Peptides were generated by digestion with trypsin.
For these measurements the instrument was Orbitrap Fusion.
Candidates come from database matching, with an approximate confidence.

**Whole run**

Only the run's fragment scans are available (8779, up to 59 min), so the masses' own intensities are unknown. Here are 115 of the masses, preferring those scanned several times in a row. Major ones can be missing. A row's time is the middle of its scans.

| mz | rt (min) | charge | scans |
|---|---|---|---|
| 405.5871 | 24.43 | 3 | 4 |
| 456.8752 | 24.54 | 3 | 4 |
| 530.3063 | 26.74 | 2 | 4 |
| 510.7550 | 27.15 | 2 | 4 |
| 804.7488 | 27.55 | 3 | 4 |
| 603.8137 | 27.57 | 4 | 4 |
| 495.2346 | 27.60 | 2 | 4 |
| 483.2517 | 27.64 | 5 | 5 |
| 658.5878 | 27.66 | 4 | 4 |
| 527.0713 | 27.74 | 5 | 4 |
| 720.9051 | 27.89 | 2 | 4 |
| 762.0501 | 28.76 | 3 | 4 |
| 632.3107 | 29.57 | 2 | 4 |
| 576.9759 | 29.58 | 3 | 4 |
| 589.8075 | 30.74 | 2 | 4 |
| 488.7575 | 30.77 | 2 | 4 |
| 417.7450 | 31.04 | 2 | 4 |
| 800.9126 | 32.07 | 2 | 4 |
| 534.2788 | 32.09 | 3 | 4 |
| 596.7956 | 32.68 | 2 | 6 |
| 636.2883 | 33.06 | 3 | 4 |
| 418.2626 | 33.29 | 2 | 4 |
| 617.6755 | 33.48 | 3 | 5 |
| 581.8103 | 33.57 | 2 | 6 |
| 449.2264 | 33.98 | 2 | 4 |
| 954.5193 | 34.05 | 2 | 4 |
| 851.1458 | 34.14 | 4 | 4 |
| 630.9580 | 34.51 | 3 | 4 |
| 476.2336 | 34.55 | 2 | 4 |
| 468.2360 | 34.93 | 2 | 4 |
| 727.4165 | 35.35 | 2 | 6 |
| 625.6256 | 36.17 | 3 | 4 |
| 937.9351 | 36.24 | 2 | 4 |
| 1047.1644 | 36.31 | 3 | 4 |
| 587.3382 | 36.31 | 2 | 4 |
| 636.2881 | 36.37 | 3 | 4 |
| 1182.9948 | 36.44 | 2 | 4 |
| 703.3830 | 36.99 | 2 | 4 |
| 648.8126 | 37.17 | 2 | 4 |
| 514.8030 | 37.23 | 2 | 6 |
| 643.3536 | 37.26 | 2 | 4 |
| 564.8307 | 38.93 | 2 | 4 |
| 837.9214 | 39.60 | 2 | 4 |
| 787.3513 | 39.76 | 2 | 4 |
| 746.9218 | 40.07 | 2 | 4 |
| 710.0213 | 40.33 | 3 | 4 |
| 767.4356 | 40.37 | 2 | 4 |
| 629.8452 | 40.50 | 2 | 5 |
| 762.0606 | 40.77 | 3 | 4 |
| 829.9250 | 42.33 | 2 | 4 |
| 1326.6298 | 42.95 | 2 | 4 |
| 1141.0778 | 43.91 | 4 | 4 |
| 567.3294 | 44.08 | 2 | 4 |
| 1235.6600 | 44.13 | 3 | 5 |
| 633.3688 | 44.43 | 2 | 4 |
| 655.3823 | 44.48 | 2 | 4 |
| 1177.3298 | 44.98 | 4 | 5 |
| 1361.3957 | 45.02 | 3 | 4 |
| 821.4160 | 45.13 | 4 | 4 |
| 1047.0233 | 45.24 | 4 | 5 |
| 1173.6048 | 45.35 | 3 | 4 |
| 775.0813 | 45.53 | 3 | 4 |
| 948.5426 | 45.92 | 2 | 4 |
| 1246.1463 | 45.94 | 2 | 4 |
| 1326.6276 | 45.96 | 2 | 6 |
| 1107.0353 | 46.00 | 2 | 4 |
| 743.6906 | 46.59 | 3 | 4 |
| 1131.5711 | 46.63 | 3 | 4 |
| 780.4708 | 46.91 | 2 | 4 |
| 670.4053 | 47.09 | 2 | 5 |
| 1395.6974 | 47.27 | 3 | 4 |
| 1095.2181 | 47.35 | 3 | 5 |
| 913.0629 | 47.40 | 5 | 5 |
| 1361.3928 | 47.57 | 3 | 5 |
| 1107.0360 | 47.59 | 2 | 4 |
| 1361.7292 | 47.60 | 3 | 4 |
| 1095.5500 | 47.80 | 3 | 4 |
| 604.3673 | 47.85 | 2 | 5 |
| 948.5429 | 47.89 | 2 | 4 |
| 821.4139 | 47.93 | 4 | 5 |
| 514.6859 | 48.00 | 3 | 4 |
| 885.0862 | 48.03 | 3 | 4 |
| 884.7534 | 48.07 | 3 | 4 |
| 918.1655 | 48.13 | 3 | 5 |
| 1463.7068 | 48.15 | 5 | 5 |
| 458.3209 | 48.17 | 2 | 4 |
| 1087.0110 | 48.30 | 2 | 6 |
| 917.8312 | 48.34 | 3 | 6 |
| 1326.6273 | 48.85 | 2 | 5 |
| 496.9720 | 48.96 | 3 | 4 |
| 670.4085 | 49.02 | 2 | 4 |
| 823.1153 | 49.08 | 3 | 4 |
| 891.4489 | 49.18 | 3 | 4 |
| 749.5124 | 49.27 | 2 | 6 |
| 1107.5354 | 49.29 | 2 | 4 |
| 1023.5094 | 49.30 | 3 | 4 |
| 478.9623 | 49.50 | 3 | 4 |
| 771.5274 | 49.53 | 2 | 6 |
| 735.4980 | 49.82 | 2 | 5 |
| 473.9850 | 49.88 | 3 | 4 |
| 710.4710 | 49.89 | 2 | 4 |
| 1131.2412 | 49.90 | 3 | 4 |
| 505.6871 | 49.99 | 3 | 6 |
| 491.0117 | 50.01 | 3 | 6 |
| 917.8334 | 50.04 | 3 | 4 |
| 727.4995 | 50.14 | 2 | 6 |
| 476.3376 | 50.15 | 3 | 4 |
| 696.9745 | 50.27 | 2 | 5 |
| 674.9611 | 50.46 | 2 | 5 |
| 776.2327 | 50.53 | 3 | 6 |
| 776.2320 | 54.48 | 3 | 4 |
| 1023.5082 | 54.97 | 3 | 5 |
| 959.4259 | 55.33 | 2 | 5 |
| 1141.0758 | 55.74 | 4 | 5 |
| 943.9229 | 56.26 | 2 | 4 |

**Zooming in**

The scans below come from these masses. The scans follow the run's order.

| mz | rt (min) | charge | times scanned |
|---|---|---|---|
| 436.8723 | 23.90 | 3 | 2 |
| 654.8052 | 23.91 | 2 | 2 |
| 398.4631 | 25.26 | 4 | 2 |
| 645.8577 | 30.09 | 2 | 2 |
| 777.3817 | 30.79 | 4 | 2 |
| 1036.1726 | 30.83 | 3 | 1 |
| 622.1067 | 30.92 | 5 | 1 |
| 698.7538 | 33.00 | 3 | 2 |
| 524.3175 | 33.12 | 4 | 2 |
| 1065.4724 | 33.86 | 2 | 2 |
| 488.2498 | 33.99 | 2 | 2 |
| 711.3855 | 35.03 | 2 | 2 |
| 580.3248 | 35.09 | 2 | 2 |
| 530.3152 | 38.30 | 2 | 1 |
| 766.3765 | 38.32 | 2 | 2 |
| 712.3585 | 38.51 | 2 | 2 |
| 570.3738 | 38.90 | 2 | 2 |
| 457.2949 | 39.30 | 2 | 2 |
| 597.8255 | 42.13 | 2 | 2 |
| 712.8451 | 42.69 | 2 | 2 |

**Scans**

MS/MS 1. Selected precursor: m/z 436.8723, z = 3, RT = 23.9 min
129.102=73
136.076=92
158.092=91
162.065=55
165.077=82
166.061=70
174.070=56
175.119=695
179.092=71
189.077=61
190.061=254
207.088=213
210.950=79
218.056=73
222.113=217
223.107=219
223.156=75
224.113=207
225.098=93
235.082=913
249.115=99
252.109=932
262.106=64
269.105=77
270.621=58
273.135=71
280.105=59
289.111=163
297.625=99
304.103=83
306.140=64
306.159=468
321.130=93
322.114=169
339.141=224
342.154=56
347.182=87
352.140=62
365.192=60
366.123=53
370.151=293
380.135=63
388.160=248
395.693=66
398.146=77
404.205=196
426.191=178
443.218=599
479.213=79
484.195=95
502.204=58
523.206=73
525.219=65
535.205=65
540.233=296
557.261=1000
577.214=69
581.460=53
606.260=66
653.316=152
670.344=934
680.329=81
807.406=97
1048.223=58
Possible sequences:
- NHSYHLNHMR - 0.99
Fragment annotation: 557.26 -> y4; 670.34 -> y5; 252.11 -> b2; 235.08 -> b2-NH3; 175.12 -> y1; 443.22 -> y3; 306.16 -> y2; 540.23 -> y4-NH3; 370.15 -> internal HSY-H2O; 388.16 -> internal HSY; 339.14 -> b3; 222.11 -> y3^2; 207.09 -> internal HS-H2O; 224.11 -> a2; 404.21 -> y6^2; 426.19 -> y3-NH3; 322.11 -> b3-NH3; 653.32 -> y5-NH3; 807.41 -> y6; 484.20 -> b4-H2O; 225.10 -> internal HS; 321.13 -> b3-H2O; 136.08 -> imm(Y); 158.09 -> y1-NH3; 269.11 -> internal HM; 395.69 -> y6-NH3^2; 525.22 -> internal HSYH; 365.19 -> internal HLN; 502.20 -> b4; 270.62 -> y4-NH3^2

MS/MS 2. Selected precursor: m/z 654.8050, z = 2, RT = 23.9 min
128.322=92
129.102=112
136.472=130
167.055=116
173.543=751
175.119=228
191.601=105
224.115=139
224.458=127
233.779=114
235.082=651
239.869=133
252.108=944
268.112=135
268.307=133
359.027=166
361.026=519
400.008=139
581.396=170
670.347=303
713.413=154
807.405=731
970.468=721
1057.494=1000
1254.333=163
Same neutral mass as scan 1, at another charge and at about the same time. The peaks in common include that scan's b2, y1, y5 and y6.
Possible sequences:
- NHSYHLNHMR - 0.99
Fragment annotation: 1057.49 -> y8; 252.11 -> b2; 807.41 -> y6; 970.47 -> y7; 235.08 -> b2-NH3; 670.35 -> y5; 175.12 -> y1; 224.12 -> a2

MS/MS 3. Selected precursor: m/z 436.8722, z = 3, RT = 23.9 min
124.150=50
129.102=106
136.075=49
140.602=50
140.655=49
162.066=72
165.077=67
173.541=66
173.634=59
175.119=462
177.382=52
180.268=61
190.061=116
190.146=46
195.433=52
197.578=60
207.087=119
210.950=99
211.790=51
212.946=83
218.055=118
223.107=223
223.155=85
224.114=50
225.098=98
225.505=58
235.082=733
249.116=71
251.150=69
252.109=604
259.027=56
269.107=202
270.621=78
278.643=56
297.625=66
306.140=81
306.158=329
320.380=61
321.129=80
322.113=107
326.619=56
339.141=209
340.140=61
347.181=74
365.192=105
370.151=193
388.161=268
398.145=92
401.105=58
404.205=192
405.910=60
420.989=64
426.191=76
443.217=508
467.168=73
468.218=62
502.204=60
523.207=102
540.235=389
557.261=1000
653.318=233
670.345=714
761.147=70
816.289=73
The same precursor as scan 1 and at about the same time. Recurring here: scan 1's b3, b4, y1, y2, y3, y4, y5 and y6^2.
Possible sequences:
- NHSYHLNHMR - 0.99
Fragment annotation: 557.26 -> y4; 235.08 -> b2-NH3; 670.35 -> y5; 252.11 -> b2; 443.22 -> y3; 175.12 -> y1; 540.24 -> y4-NH3; 306.16 -> y2; 388.16 -> internal HSY; 653.32 -> y5-NH3; 339.14 -> b3; 269.11 -> internal HM; 370.15 -> internal HSY-H2O; 404.21 -> y6^2; 207.09 -> internal HS-H2O; 322.11 -> b3-NH3; 365.19 -> internal HLN; 225.10 -> internal HS; 223.16 -> internal HL-CO; 321.13 -> b3-H2O; 270.62 -> y4-NH3^2; 426.19 -> y3-NH3; 251.15 -> internal HL; 502.20 -> b4; 224.11 -> a2; 136.08 -> imm(Y)

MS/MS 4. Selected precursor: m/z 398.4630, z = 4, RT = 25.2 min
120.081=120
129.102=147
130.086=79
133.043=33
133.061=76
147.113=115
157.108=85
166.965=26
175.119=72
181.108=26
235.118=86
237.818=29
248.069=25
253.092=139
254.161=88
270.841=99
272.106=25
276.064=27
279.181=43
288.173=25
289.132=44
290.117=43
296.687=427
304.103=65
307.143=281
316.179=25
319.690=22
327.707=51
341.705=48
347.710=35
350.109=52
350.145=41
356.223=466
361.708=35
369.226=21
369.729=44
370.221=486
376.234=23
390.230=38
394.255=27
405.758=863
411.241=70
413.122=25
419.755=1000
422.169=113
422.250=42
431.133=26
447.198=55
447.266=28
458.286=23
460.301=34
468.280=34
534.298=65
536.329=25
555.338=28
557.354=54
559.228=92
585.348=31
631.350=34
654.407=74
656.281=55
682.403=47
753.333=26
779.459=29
Possible sequences:
- RPPAR(me)FVPPHDC(cam)K - 0.90
Fragment annotation: 419.76 -> b7^2; 370.22 -> b6^2; 296.69 -> b5^2; 307.14 -> y2; 129.10 -> y1-H2O; 253.09 -> internal HD; 120.08 -> imm(F); 147.11 -> y1; 422.17 -> y3; 559.23 -> y4; 254.16 -> b2; 235.12 -> internal PH; 130.09 -> y1-NH3; 411.24 -> b7-NH3^2; 656.28 -> y5; 447.20 -> internal PPHD; 682.40 -> internal PPAR(me)FV; 289.13 -> y2-H2O; 290.12 -> y2-NH3; 422.25 -> b4; 350.15 -> internal PHD; 361.71 -> b6-NH3^2; 468.28 -> b8^2; 133.04 -> imm(C(cam)); 585.35 -> internal PAR(me)FV; 394.26 -> a4; 276.06 -> internal DC(cam); 753.33 -> y6; 413.12 -> internal HDC(cam); 248.07 -> internal DC(cam)-CO; 288.17 -> b5-NH3^2

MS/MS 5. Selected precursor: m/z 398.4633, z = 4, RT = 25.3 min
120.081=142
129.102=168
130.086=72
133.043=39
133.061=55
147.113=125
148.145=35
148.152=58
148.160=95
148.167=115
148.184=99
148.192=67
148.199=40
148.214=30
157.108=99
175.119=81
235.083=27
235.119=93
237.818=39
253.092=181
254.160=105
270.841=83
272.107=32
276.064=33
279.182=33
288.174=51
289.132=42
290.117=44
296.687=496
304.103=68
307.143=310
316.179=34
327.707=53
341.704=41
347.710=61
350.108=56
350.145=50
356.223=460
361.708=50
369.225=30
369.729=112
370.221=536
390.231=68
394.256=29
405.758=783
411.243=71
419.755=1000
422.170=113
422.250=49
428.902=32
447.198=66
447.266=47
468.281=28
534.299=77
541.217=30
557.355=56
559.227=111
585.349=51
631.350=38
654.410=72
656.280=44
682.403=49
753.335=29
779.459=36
The same precursor as scan 4 and at about the same time. Shared peaks include that scan's b7^2, b8^2, y1, y2, y3, y4, y5 and y6.
Possible sequences:
- RPPAR(me)FVPPHDC(cam)K - 0.90
Fragment annotation: 419.76 -> b7^2; 370.22 -> b6^2; 296.69 -> b5^2; 307.14 -> y2; 253.09 -> internal HD; 129.10 -> y1-H2O; 120.08 -> imm(F); 147.11 -> y1; 422.17 -> y3; 559.23 -> y4; 254.16 -> b2; 235.12 -> internal PH; 130.09 -> y1-NH3; 411.24 -> b7-NH3^2; 447.20 -> internal PPHD; 585.35 -> internal PAR(me)FV; 288.17 -> b5-NH3^2; 361.71 -> b6-NH3^2; 350.15 -> internal PHD; 682.40 -> internal PPAR(me)FV; 422.25 -> b4; 656.28 -> y5; 290.12 -> y2-NH3; 289.13 -> y2-H2O; 133.04 -> imm(C(cam)); 276.06 -> internal DC(cam); 428.90 -> b11^3; 541.22 -> y4-H2O; 753.34 -> y6; 394.26 -> a4; 468.28 -> b8^2

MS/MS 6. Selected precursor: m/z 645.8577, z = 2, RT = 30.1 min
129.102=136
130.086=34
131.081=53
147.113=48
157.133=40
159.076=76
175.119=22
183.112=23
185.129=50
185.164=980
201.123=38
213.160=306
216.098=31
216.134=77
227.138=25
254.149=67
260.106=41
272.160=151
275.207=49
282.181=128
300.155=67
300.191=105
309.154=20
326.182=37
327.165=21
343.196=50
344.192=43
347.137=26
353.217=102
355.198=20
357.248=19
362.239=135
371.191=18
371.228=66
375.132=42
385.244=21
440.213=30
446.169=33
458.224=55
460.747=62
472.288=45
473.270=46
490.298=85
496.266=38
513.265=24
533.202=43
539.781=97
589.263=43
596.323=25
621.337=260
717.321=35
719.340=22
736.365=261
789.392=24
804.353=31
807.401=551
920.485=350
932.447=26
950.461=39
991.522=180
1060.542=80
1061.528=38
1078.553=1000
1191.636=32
Possible sequences:
- VISALADMQSKK - 0.99
Fragment annotation: 1078.55 -> y10; 185.16 -> a2; 807.40 -> y7; 920.49 -> y8; 213.16 -> b2; 736.37 -> y6; 621.34 -> y5; 991.52 -> y9; 272.16 -> internal ISA; 129.10 -> y1-H2O; 362.24 -> y3; 282.18 -> b3-H2O; 300.19 -> b3; 353.22 -> b4-H2O; 539.78 -> y10^2; 490.30 -> y4; 1060.54 -> y10-H2O; 216.13 -> internal SK; 159.08 -> internal SA; 300.16 -> internal LAD; 254.15 -> internal ISA-H2O; 371.23 -> b4; 460.75 -> y8^2; 131.08 -> internal SA-CO; 343.20 -> internal SALA; 185.13 -> internal AL; 275.21 -> y2; 147.11 -> y1; 473.27 -> y4-NH3; 472.29 -> y4-H2O; 344.19 -> internal QSK; 375.13 -> internal DMQ; 260.11 -> internal MQ; 157.13 -> internal AL-CO; 1061.53 -> y10-NH3; 496.27 -> y9^2; 201.12 -> internal IS; 326.18 -> internal QSK-H2O; 130.09 -> y1-NH3; 446.17 -> internal ADMQ; 1191.64 -> y11; 216.10 -> internal QS; 347.14 -> internal MQS; 596.32 -> y11^2; 789.39 -> y7-H2O; 183.11 -> internal IS-H2O; 719.34 -> y6-NH3; 385.24 -> internal ISAL; 371.19 -> internal ALAD

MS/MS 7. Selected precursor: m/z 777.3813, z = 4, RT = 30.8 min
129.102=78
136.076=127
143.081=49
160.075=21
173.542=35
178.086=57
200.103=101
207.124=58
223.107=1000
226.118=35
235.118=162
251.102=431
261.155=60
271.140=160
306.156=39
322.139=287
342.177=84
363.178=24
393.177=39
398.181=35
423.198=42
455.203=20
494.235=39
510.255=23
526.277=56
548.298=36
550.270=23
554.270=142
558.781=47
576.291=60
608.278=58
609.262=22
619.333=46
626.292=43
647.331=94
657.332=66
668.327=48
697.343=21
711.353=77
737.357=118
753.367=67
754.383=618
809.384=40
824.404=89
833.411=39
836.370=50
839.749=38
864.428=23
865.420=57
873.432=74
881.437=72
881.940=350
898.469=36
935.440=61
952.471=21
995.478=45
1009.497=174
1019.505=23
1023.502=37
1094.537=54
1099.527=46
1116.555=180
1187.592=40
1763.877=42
Possible sequences:
- SYAAQAAQGPYHVPPFPHAPHQPPNNANK - 0.90
Fragment annotation: 223.11 -> a2; 754.38 -> y7; 251.10 -> b2; 881.94 -> y16^2; 322.14 -> b3; 1116.56 -> y10; 235.12 -> internal PH; 271.14 -> internal AAQ; 136.08 -> imm(Y); 737.36 -> y7-NH3; 200.10 -> internal AQ; 647.33 -> internal PPFPHA; 342.18 -> internal AAQA; 129.10 -> y1-H2O; 711.35 -> y13^2; 873.43 -> y16-NH3^2; 657.33 -> y6; 576.29 -> internal PPFPH; 261.16 -> y2; 608.28 -> internal PPNNAN; 207.12 -> internal PH-CO; 865.42 -> y8-NH3; 143.08 -> internal AA; 668.33 -> internal PHAPHQ; 558.78 -> y10^2; 1099.53 -> y10-NH3; 423.20 -> internal PPNN; 1187.59 -> y11; 494.24 -> internal PPNNA; 306.16 -> internal PHA; 833.41 -> y15^2; 393.18 -> b4; 226.12 -> internal QP; 398.18 -> internal PYH; 363.18 -> internal PHQ; 510.26 -> y9^2; 1019.51 -> y9; 550.27 -> y10-NH3^2; 455.20 -> internal GPYH

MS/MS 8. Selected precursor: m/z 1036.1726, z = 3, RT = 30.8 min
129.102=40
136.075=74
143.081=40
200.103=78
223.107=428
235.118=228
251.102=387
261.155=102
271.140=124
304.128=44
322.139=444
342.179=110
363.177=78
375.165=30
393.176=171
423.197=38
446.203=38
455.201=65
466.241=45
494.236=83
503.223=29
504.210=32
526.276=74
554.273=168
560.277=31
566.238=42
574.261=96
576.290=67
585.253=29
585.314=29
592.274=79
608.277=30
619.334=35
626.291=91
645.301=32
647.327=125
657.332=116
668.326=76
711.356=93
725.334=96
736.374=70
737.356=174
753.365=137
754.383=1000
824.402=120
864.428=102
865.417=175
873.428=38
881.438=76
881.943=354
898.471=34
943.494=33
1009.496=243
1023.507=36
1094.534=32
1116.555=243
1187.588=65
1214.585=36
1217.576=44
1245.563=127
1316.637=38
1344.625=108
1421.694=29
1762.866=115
The same neutral mass as scan 7, in a different charge state and at about the same time. Shared peaks include scan 7's b4, y2, y6, y7, y10, y11, y13^2 and y16^2.
Possible sequences:
- SYAAQAAQGPYHVPPFPHAPHQPPNNANK - 0.90
Fragment annotation: 754.38 -> y7; 322.14 -> b3; 223.11 -> a2; 251.10 -> b2; 881.94 -> y16^2; 1116.56 -> y10; 235.12 -> internal PH; 865.42 -> y8-NH3; 737.36 -> y7-NH3; 393.18 -> b4; 1245.56 -> b12; 647.33 -> internal PPFPHA; 271.14 -> internal AAQ; 657.33 -> y6; 1762.87 -> y16; 342.18 -> internal PPF; 1344.63 -> b13; 261.16 -> y2; 574.26 -> b6-H2O; 711.36 -> y13^2; 494.24 -> internal PPNNA; 592.27 -> b6; 200.10 -> internal AQ; 363.18 -> internal PHQ; 668.33 -> internal PHAPHQ; 136.08 -> imm(Y); 576.29 -> internal PPFPH; 1187.59 -> y11; 455.20 -> internal GPYH; 304.13 -> b3-H2O; 129.10 -> y1-H2O; 143.08 -> internal AA; 873.43 -> y16-NH3^2; 423.20 -> internal PPNN; 446.20 -> internal QGPY; 1316.64 -> a13; 504.21 -> b5-NH3; 645.30 -> b7-H2O; 560.28 -> y5; 608.28 -> internal PPNNAN; 375.17 -> b4-H2O; 1421.69 -> y13; 503.22 -> b5-H2O

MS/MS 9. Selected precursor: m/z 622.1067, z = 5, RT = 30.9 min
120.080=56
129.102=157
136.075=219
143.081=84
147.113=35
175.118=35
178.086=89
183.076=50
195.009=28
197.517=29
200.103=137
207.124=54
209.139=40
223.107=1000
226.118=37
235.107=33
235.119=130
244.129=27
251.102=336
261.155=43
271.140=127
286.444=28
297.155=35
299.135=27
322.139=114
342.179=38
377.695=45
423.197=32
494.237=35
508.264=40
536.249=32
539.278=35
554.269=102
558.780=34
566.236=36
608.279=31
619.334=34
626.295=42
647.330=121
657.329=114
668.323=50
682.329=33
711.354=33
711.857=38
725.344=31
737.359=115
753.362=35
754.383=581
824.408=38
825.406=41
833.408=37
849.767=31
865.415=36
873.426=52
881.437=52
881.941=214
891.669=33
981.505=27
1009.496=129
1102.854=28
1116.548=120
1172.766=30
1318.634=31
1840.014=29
Same neutral mass as scan 7, in a different charge state and at about the same time. Recurring here: scan 7's y2, y6, y7, y10, y10^2, y13^2, y15^2 and y16^2.
Possible sequences:
- SYAAQAAQGPYHVPPFPHAPHQPPNNANK - 0.90
Fragment annotation: 223.11 -> a2; 754.38 -> y7; 251.10 -> b2; 136.08 -> imm(Y); 881.94 -> y16^2; 129.10 -> y1-H2O; 200.10 -> internal AQ; 235.12 -> internal PH; 271.14 -> internal AAQ; 647.33 -> internal PPFPHA; 1116.55 -> y10; 737.36 -> y7-NH3; 322.14 -> b3; 657.33 -> y6; 143.08 -> internal AA; 120.08 -> imm(F); 207.12 -> internal PH-CO; 873.43 -> y16-NH3^2; 668.32 -> internal PHAPHQ; 377.70 -> y7^2; 261.16 -> y2; 342.18 -> internal PPF; 711.86 -> y13^2 isotope; 226.12 -> internal QP; 833.41 -> y15^2; 865.42 -> y8-NH3; 147.11 -> y1; 494.24 -> internal PPNNA; 558.78 -> y10^2; 235.11 -> internal YA; 711.35 -> y13^2; 423.20 -> internal PPNN; 608.28 -> internal PPNNAN; 244.13 -> y2-NH3

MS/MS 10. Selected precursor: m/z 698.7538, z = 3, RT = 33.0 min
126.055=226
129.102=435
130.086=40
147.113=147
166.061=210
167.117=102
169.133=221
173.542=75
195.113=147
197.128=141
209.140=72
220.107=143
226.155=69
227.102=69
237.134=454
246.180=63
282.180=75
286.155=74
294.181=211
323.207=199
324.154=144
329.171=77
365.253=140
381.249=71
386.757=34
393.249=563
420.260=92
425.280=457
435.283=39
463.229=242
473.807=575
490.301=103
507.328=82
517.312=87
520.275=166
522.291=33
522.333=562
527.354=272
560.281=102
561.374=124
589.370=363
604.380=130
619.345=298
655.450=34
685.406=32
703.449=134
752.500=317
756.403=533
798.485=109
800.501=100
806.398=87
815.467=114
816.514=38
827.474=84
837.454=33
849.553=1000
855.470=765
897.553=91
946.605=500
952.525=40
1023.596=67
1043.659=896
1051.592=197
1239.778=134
Possible sequences:
- VHPEPPVVPVPPPPKPAIVK - 0.99
Fragment annotation: 849.55 -> y8; 1043.66 -> y10; 855.47 -> b8; 473.81 -> y9^2; 393.25 -> internal PPVV; 522.33 -> y10^2; 756.40 -> b7; 946.61 -> y9; 425.28 -> y8^2; 237.13 -> b2; 129.10 -> y1-H2O; 589.37 -> internal PPVVPV; 752.50 -> y7; 619.35 -> internal PEPPVV; 527.35 -> y5; 463.23 -> b4; 169.13 -> internal PV-CO; 294.18 -> internal PPV; 323.21 -> internal PPK; 1051.59 -> b10; 520.28 -> internal PEPPV; 195.11 -> internal PP; 147.11 -> y1; 324.15 -> internal PEP; 197.13 -> internal PV; 1239.78 -> y12; 604.38 -> internal PPKPAI; 490.30 -> internal PPVVP; 560.28 -> b5; 167.12 -> internal PP-CO; 420.26 -> internal PPPK; 517.31 -> internal PPPPK; 827.47 -> a8; 507.33 -> internal PKPAI; 329.17 -> b6^2; 282.18 -> internal PAI; 209.14 -> a2; 381.25 -> internal PAIV; 226.16 -> internal PK; 227.10 -> internal PE; 1023.60 -> a10; 246.18 -> y2; 952.53 -> b9; 130.09 -> y1-NH3; 816.51 -> y16^2; 655.45 -> y6; 837.45 -> b8-H2O

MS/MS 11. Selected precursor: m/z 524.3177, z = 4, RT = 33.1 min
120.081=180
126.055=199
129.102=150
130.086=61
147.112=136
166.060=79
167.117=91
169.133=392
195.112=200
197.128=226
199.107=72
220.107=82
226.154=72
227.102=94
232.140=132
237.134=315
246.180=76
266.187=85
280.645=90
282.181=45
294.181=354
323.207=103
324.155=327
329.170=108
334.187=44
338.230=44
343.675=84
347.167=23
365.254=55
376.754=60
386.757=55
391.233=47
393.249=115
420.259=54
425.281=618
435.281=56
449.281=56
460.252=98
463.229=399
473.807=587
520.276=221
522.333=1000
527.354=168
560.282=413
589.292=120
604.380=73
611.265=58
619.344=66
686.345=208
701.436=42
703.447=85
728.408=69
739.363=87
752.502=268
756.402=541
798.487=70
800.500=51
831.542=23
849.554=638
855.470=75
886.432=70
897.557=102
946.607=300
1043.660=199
Same neutral mass as scan 10, at another charge and at about the same time. Shared peaks include scan 10's y5, y7, y8, y8^2, y9, y9^2, y10 and y10^2.
Possible sequences:
- VHPEPPVVPVPPPPKPAIVK - 0.99
Fragment annotation: 522.33 -> y10^2; 849.55 -> y8; 425.28 -> y8^2; 473.81 -> y9^2; 756.40 -> b7; 560.28 -> b5; 463.23 -> b4; 169.13 -> internal PV-CO; 294.18 -> internal PPV; 324.16 -> internal PEP; 237.13 -> b2; 946.61 -> y9; 752.50 -> y7; 197.13 -> internal PV; 520.28 -> internal PEPPV; 195.11 -> internal PP; 1043.66 -> y10; 527.35 -> y5; 129.10 -> y1-H2O; 147.11 -> y1; 393.25 -> internal PPVV; 329.17 -> b6^2; 227.10 -> internal PE; 167.12 -> internal PP-CO; 280.65 -> b5^2; 246.18 -> y2; 855.47 -> b8; 604.38 -> internal PPKPAI; 199.11 -> internal PE-CO; 728.41 -> a7; 619.34 -> internal PEPPVV; 130.09 -> y1-NH3; 376.75 -> y7^2; 420.26 -> internal PPPK; 391.23 -> internal PVPP; 282.18 -> internal PAI; 334.19 -> b3
Looks chimeric with: KPPTAEDFPELDGR (3+, m/z 524.59): 226.15 -> b2; 232.14 -> y2; 323.21 -> b3; 347.17 -> y3; 460.25 -> y4; 589.29 -> y5; 686.35 -> y6; 739.36 -> b7; 886.43 -> b8

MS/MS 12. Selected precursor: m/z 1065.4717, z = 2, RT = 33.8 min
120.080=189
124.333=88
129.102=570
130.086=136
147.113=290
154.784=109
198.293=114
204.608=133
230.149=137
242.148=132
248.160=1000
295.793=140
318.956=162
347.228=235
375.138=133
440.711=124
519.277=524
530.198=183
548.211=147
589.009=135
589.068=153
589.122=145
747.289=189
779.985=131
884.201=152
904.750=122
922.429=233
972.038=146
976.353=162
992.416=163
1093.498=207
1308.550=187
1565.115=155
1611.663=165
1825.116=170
Possible sequences:
- GGGDGGFFLNDRDSTDGDVTK - 0.90
Fragment annotation: 248.16 -> y2; 129.10 -> y1-H2O; 519.28 -> y5; 147.11 -> y1; 347.23 -> y3; 922.43 -> y17^2; 120.08 -> imm(F); 1308.55 -> b13; 530.20 -> b7-H2O; 1611.66 -> b16; 992.42 -> b20^2; 548.21 -> b7; 230.15 -> y2-H2O; 130.09 -> y1-NH3

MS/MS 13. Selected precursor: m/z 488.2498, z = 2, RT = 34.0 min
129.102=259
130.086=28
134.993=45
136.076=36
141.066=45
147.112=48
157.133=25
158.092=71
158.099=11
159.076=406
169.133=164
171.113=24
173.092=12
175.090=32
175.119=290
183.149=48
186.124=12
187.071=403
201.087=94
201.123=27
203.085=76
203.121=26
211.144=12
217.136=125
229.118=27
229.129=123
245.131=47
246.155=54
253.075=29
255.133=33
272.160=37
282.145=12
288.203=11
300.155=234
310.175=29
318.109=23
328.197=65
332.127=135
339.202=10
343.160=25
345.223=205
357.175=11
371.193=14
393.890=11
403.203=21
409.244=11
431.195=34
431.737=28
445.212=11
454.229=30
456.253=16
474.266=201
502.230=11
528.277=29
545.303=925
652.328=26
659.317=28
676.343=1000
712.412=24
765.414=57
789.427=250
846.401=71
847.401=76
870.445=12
Possible sequences:
- DALMAEVAR - 0.99
Fragment annotation: 676.34 -> y6; 545.30 -> y5; 159.08 -> a2; 187.07 -> b2; 175.12 -> y1; 789.43 -> y7; 300.16 -> b3; 345.22 -> y3; 474.27 -> y4; 332.13 -> internal MAE; 217.14 -> internal LM-CO; 229.13 -> y2-NH3; 201.09 -> internal AE; 203.09 -> internal MA; 158.09 -> y1-NH3; 328.20 -> y3-NH3; 246.16 -> y2; 245.13 -> internal LM; 272.16 -> a3; 431.20 -> b4; 175.09 -> internal MA-CO; 528.28 -> y5-NH3; 659.32 -> y6-NH3; 229.12 -> internal EV; 201.12 -> internal EV-CO; 171.11 -> internal VA; 403.20 -> a4; 456.25 -> y4-H2O; 371.19 -> internal AEVA; 173.09 -> internal AE-CO; 282.15 -> b3-H2O; 445.21 -> internal LMAE; 502.23 -> b5

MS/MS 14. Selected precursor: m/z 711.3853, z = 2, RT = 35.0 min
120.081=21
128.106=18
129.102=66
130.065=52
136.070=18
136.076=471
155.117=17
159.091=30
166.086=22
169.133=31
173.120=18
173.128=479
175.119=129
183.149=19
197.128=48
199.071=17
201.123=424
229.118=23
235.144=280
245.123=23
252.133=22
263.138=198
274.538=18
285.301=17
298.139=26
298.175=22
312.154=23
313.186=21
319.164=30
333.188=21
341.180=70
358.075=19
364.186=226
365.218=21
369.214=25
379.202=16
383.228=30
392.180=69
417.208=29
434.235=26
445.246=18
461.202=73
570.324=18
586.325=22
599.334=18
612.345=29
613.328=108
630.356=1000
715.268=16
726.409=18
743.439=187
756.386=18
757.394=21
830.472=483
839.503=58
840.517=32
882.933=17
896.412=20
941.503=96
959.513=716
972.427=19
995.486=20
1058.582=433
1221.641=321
Possible sequences:
- TVYVESIPVTASR - 0.99
Fragment annotation: 630.36 -> y6; 959.51 -> y9; 830.47 -> y8; 173.13 -> a2; 136.08 -> imm(Y); 1058.58 -> y10; 201.12 -> b2; 1221.64 -> y11; 235.14 -> internal VY-CO; 364.19 -> b3; 263.14 -> internal VY; 743.44 -> y7; 175.12 -> y1; 613.33 -> y6-NH3; 941.50 -> y9-H2O; 392.18 -> internal YVE; 197.13 -> internal PV; 169.13 -> internal PV-CO; 417.21 -> y4-NH3; 612.35 -> y6-H2O; 434.24 -> y4; 369.21 -> internal PVTA; 229.12 -> internal VE; 245.12 -> y2-NH3; 298.18 -> internal SIP; 333.19 -> y3; 726.41 -> y7-NH3; 445.25 -> b4-H2O

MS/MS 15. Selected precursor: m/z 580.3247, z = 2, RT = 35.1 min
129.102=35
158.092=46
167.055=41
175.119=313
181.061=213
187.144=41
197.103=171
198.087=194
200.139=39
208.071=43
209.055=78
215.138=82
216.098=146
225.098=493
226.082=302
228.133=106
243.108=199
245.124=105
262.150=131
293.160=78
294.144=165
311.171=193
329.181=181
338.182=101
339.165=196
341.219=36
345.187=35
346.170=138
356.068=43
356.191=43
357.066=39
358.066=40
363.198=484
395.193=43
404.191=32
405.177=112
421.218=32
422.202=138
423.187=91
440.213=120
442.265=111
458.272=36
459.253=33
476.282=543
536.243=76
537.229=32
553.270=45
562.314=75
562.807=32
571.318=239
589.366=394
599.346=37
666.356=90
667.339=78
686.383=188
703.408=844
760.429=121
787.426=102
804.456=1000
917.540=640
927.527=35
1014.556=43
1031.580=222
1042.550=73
Possible sequences:
- QNLTNLITSR - 0.99
Fragment annotation: 804.46 -> y7; 703.41 -> y6; 917.54 -> y8; 476.28 -> y4; 225.10 -> b2-H2O; 363.20 -> y3; 589.37 -> y5; 175.12 -> y1; 226.08 -> b2-NH3; 571.32 -> parent-H2O^2; 1031.58 -> y9; 243.11 -> b2; 339.17 -> b3-NH3; 198.09 -> internal TN-H2O; 311.17 -> internal NLT-H2O; 686.38 -> y6-NH3; 329.18 -> internal NLT; 216.10 -> internal TN; 346.17 -> y3-NH3; 262.15 -> y2; 440.21 -> b4-NH3; 442.27 -> internal LTNL; 228.13 -> internal NL; 245.12 -> y2-NH3; 787.43 -> y7-NH3; 338.18 -> b3-H2O; 666.36 -> b6-H2O; 215.14 -> internal LT; 667.34 -> b6-NH3; 158.09 -> y1-NH3; 553.27 -> b5-H2O; 1014.56 -> y9-NH3; 356.19 -> b3; 187.14 -> internal LT-CO; 200.14 -> internal NL-CO; 341.22 -> internal NLI; 458.27 -> y4-H2O; 345.19 -> y3-H2O; 459.25 -> y4-NH3

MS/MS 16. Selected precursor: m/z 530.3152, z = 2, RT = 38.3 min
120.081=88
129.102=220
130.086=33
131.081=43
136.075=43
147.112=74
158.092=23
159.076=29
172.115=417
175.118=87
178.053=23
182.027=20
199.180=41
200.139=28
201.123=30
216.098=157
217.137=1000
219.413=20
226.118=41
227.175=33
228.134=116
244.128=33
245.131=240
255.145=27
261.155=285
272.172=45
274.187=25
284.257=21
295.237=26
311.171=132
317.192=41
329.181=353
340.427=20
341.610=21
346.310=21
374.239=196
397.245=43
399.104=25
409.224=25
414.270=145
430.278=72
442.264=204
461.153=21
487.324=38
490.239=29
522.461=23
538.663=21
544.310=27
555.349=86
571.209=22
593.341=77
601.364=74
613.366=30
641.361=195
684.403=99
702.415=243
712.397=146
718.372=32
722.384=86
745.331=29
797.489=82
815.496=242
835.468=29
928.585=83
Possible sequences:
- MLLTNIINK - 0.99
Fragment annotation: 217.14 -> a2; 329.18 -> internal LTN; 261.16 -> y2; 702.42 -> y6; 815.50 -> y7; 245.13 -> b2; 129.10 -> y1-H2O; 442.26 -> internal LLTN; 374.24 -> y3; 216.10 -> internal TN; 311.17 -> internal LTN-H2O; 228.13 -> internal NI; 684.40 -> y6-H2O; 928.59 -> y8; 797.49 -> y7-H2O; 601.36 -> y5; 147.11 -> y1; 199.18 -> internal LL-CO; 487.32 -> y4; 227.18 -> internal LL; 244.13 -> y2-NH3; 130.09 -> y1-NH3; 200.14 -> internal NI-CO

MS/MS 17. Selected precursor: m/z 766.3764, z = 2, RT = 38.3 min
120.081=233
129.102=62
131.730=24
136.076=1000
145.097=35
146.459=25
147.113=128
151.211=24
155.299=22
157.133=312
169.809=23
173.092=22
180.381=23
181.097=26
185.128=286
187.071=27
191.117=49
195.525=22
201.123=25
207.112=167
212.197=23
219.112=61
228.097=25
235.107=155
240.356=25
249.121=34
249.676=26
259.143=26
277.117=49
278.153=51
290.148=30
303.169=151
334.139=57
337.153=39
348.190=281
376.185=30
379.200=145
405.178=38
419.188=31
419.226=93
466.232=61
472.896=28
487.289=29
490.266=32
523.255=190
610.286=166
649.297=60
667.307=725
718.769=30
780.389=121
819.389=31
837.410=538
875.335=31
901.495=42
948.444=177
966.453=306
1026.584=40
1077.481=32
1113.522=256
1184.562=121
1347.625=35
Possible sequences:
- ALYAFEGIGSGSTMK - 0.99
Fragment annotation: 136.08 -> imm(Y); 667.31 -> y7; 837.41 -> y9; 157.13 -> a2; 966.45 -> y10; 185.13 -> b2; 348.19 -> b3; 1113.52 -> y11; 120.08 -> imm(F); 523.26 -> y5; 948.44 -> y10-H2O; 207.11 -> internal YA-CO; 610.29 -> y6; 235.11 -> internal YA; 379.20 -> y3; 147.11 -> y1; 1184.56 -> y12; 780.39 -> y8; 419.23 -> b4; 129.10 -> y1-H2O; 219.11 -> internal AF; 466.23 -> y4; 649.30 -> y7-H2O; 334.14 -> internal FEG; 278.15 -> y2; 191.12 -> internal AF-CO; 277.12 -> internal FE; 405.18 -> internal AFEG; 1347.63 -> y13; 249.12 -> internal FE-CO; 187.07 -> internal EG

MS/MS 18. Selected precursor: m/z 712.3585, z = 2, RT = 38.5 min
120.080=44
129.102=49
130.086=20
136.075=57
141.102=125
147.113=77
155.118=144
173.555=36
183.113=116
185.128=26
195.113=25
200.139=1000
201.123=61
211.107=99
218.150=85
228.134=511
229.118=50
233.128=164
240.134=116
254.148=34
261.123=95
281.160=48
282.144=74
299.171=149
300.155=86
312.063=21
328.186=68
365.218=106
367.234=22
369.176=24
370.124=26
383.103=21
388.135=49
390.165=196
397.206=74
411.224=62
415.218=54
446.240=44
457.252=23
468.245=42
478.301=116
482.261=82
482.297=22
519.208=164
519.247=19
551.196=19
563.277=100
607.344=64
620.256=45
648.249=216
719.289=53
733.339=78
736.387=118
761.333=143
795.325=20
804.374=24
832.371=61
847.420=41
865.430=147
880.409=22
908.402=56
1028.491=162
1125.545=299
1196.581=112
Possible sequences:
- NIAPYEEELFAK - 0.99
Fragment annotation: 200.14 -> a2; 228.13 -> b2; 1125.55 -> y9; 648.25 -> internal PYEEE; 390.17 -> internal PYE; 233.13 -> internal PY-CO; 519.21 -> internal PYEE; 1028.49 -> y8; 299.17 -> b3; 865.43 -> y7; 761.33 -> internal PYEEEL; 736.39 -> y6; 478.30 -> y4; 1196.58 -> y10; 365.22 -> y3; 563.28 -> y9^2; 211.11 -> b2-NH3; 261.12 -> internal PY; 218.15 -> y2; 147.11 -> y1; 282.14 -> b3-NH3; 607.34 -> y5; 201.12 -> y2-NH3; 136.08 -> imm(Y); 129.10 -> y1-H2O; 388.14 -> internal EEE; 281.16 -> b3-H2O; 120.08 -> imm(F); 847.42 -> y7-H2O; 185.13 -> internal IA; 370.12 -> internal EEE-H2O; 130.09 -> y1-NH3; 551.20 -> internal YEEE; 519.25 -> internal EELF

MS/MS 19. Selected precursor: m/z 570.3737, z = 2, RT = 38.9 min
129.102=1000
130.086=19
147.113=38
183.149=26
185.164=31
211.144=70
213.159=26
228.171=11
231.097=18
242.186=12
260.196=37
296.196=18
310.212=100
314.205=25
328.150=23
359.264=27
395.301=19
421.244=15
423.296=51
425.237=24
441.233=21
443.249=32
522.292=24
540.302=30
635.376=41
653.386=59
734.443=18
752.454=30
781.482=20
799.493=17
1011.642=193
Possible sequences:
- KLVTEPLVLK - 0.99
Fragment annotation: 129.10 -> y1-H2O; 1011.64 -> y9; 147.11 -> y1; 260.20 -> y2; 359.26 -> y3; 781.48 -> b7; 130.09 -> y1-NH3; 799.49 -> y7; 242.19 -> b2

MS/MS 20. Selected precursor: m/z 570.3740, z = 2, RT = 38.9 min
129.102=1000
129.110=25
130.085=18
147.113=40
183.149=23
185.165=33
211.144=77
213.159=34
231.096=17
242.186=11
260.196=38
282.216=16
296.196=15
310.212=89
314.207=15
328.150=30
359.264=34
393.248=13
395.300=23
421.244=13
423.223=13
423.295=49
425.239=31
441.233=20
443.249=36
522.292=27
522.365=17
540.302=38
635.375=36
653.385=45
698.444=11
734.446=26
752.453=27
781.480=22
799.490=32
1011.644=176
Same precursor as scan 19 and at about the same time. Shared peaks include scan 19's b2, b7, y1, y2, y3, y7 and y9.
Possible sequences:
- KLVTEPLVLK - 0.99
Fragment annotation: 129.10 -> y1-H2O; 1011.64 -> y9; 147.11 -> y1; 260.20 -> y2; 359.26 -> y3; 799.49 -> y7; 781.48 -> b7; 130.09 -> y1-NH3; 698.44 -> y6; 242.19 -> b2

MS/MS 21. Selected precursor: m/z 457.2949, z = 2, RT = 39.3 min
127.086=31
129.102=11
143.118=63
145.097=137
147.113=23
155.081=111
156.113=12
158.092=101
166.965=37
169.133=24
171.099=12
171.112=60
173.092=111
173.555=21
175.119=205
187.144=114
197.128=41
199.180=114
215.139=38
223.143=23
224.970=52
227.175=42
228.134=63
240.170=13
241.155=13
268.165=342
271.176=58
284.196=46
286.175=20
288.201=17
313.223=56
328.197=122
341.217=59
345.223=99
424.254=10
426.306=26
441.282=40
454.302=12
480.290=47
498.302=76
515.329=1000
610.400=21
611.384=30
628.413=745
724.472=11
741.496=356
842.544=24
Possible sequences:
- ATLNILIR - 0.40
- ATLINLIR - 0.40
- other - 0.20
Fragment annotation for the first candidate: 628.41 -> y5; 741.50 -> y6; 268.17 -> b3-H2O; 175.12 -> y1; 145.10 -> a2; 187.14 -> internal TL-CO; 199.18 -> internal IL-CO; 173.09 -> b2; 155.08 -> b2-H2O; 158.09 -> y1-NH3; 228.13 -> internal LN; 341.22 -> internal LNI; 271.18 -> y2-NH3; 227.18 -> internal IL; 197.13 -> internal TL-H2O; 215.14 -> internal TL; 611.38 -> y5-NH3; 842.54 -> y7; 286.18 -> b3; 288.20 -> y2; 454.30 -> internal LNIL; 724.47 -> y6-NH3

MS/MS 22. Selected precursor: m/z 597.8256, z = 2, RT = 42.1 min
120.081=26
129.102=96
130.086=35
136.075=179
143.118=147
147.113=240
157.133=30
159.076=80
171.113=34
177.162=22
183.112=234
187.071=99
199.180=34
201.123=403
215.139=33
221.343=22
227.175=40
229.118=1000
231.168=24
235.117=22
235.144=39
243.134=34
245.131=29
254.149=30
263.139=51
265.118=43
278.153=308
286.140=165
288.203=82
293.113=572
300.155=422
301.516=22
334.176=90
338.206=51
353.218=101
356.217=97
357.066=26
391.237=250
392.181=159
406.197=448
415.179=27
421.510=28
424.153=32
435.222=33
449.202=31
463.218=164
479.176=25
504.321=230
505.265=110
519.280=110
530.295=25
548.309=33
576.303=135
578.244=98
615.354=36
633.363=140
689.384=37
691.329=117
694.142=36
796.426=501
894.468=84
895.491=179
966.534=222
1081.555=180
Possible sequences:
- IDAVYELLMK - 0.99
Fragment annotation: 229.12 -> b2; 293.11 -> internal YE; 796.43 -> y6; 406.20 -> internal YEL; 300.16 -> b3; 201.12 -> a2; 278.15 -> y2; 391.24 -> y3; 147.11 -> y1; 504.32 -> y4; 966.53 -> y8; 1081.56 -> y9; 136.08 -> imm(Y); 895.49 -> y7; 286.14 -> internal DAV; 463.22 -> internal AVYE; 392.18 -> internal VYE; 143.12 -> internal AV-CO; 633.36 -> y5; 691.33 -> b6; 519.28 -> internal YELL; 505.27 -> internal VYEL; 187.07 -> internal DA; 356.22 -> internal ELL; 129.10 -> y1-H2O; 334.18 -> internal AVY; 159.08 -> internal DA-CO; 338.21 -> internal ELL-H2O; 263.14 -> internal VY; 265.12 -> internal YE-CO; 227.18 -> internal LL; 235.14 -> internal VY-CO; 615.35 -> y5-H2O; 130.09 -> y1-NH3; 243.13 -> internal EL; 199.18 -> internal LL-CO; 171.11 -> internal AV; 215.14 -> internal EL-CO; 449.20 -> internal DAVY; 245.13 -> internal LM

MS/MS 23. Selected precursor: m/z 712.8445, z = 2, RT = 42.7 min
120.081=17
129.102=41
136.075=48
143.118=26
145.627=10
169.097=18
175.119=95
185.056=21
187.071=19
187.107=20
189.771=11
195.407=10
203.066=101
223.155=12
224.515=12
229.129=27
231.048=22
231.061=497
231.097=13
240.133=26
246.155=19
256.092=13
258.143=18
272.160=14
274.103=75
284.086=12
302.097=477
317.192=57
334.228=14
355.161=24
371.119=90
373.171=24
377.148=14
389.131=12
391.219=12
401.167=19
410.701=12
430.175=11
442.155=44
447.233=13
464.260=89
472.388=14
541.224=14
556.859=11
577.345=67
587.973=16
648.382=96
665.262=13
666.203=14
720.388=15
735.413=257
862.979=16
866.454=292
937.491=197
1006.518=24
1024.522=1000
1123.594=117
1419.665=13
Possible sequences:
- DDAVSAMSALFAAR - 0.99
Fragment annotation: 1024.52 -> y10; 231.06 -> b2; 302.10 -> b3; 866.45 -> y8; 735.41 -> y7; 937.49 -> y9; 1123.59 -> y11; 203.07 -> a2; 648.38 -> y6; 175.12 -> y1; 464.26 -> y4; 274.10 -> a3; 577.35 -> y5; 317.19 -> y3; 229.13 -> y2-NH3; 240.13 -> internal AVS-H2O; 1006.52 -> y10-H2O; 373.17 -> a4; 187.11 -> internal VS; 246.16 -> y2; 401.17 -> b4; 187.07 -> internal DA; 169.10 -> internal VS-H2O; 258.14 -> internal AVS; 120.08 -> imm(F); 272.16 -> internal SAL; 541.22 -> b6-H2O; 377.15 -> internal SAMS; 447.23 -> y4-NH3; 284.09 -> b3-H2O

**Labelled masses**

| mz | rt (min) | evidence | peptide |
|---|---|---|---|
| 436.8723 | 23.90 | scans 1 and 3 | NHSYHLNHMR |
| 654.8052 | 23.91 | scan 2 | NHSYHLNHMR |
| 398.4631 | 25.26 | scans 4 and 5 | RPPAR(me)FVPPHDC(cam)K |
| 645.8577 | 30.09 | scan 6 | VISALADMQSKK |
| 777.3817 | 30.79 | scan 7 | SYAAQAAQGPYHVPPFPHAPHQPPNNANK |
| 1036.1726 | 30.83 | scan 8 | SYAAQAAQGPYHVPPFPHAPHQPPNNANK |
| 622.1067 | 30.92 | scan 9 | SYAAQAAQGPYHVPPFPHAPHQPPNNANK |
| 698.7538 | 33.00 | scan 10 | VHPEPPVVPVPPPPKPAIVK |
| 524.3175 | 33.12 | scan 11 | VHPEPPVVPVPPPPKPAIVK |
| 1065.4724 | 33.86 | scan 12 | GGGDGGFFLNDRDSTDGDVTK |
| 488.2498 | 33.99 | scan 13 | DALMAEVAR |
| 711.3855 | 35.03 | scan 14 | TVYVESIPVTASR |
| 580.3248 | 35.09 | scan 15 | QNLTNLITSR |
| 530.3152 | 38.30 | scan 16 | MLLTNIINK |
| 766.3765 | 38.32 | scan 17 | ALYAFEGIGSGSTMK |
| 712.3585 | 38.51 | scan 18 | NIAPYEEELFAK |
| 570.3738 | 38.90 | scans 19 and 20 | KLVTEPLVLK |
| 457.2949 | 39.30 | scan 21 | ATLNILIR (only a guess) |
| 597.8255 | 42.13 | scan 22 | IDAVYELLMK |
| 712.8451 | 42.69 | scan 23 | DDAVSAMSALFAAR |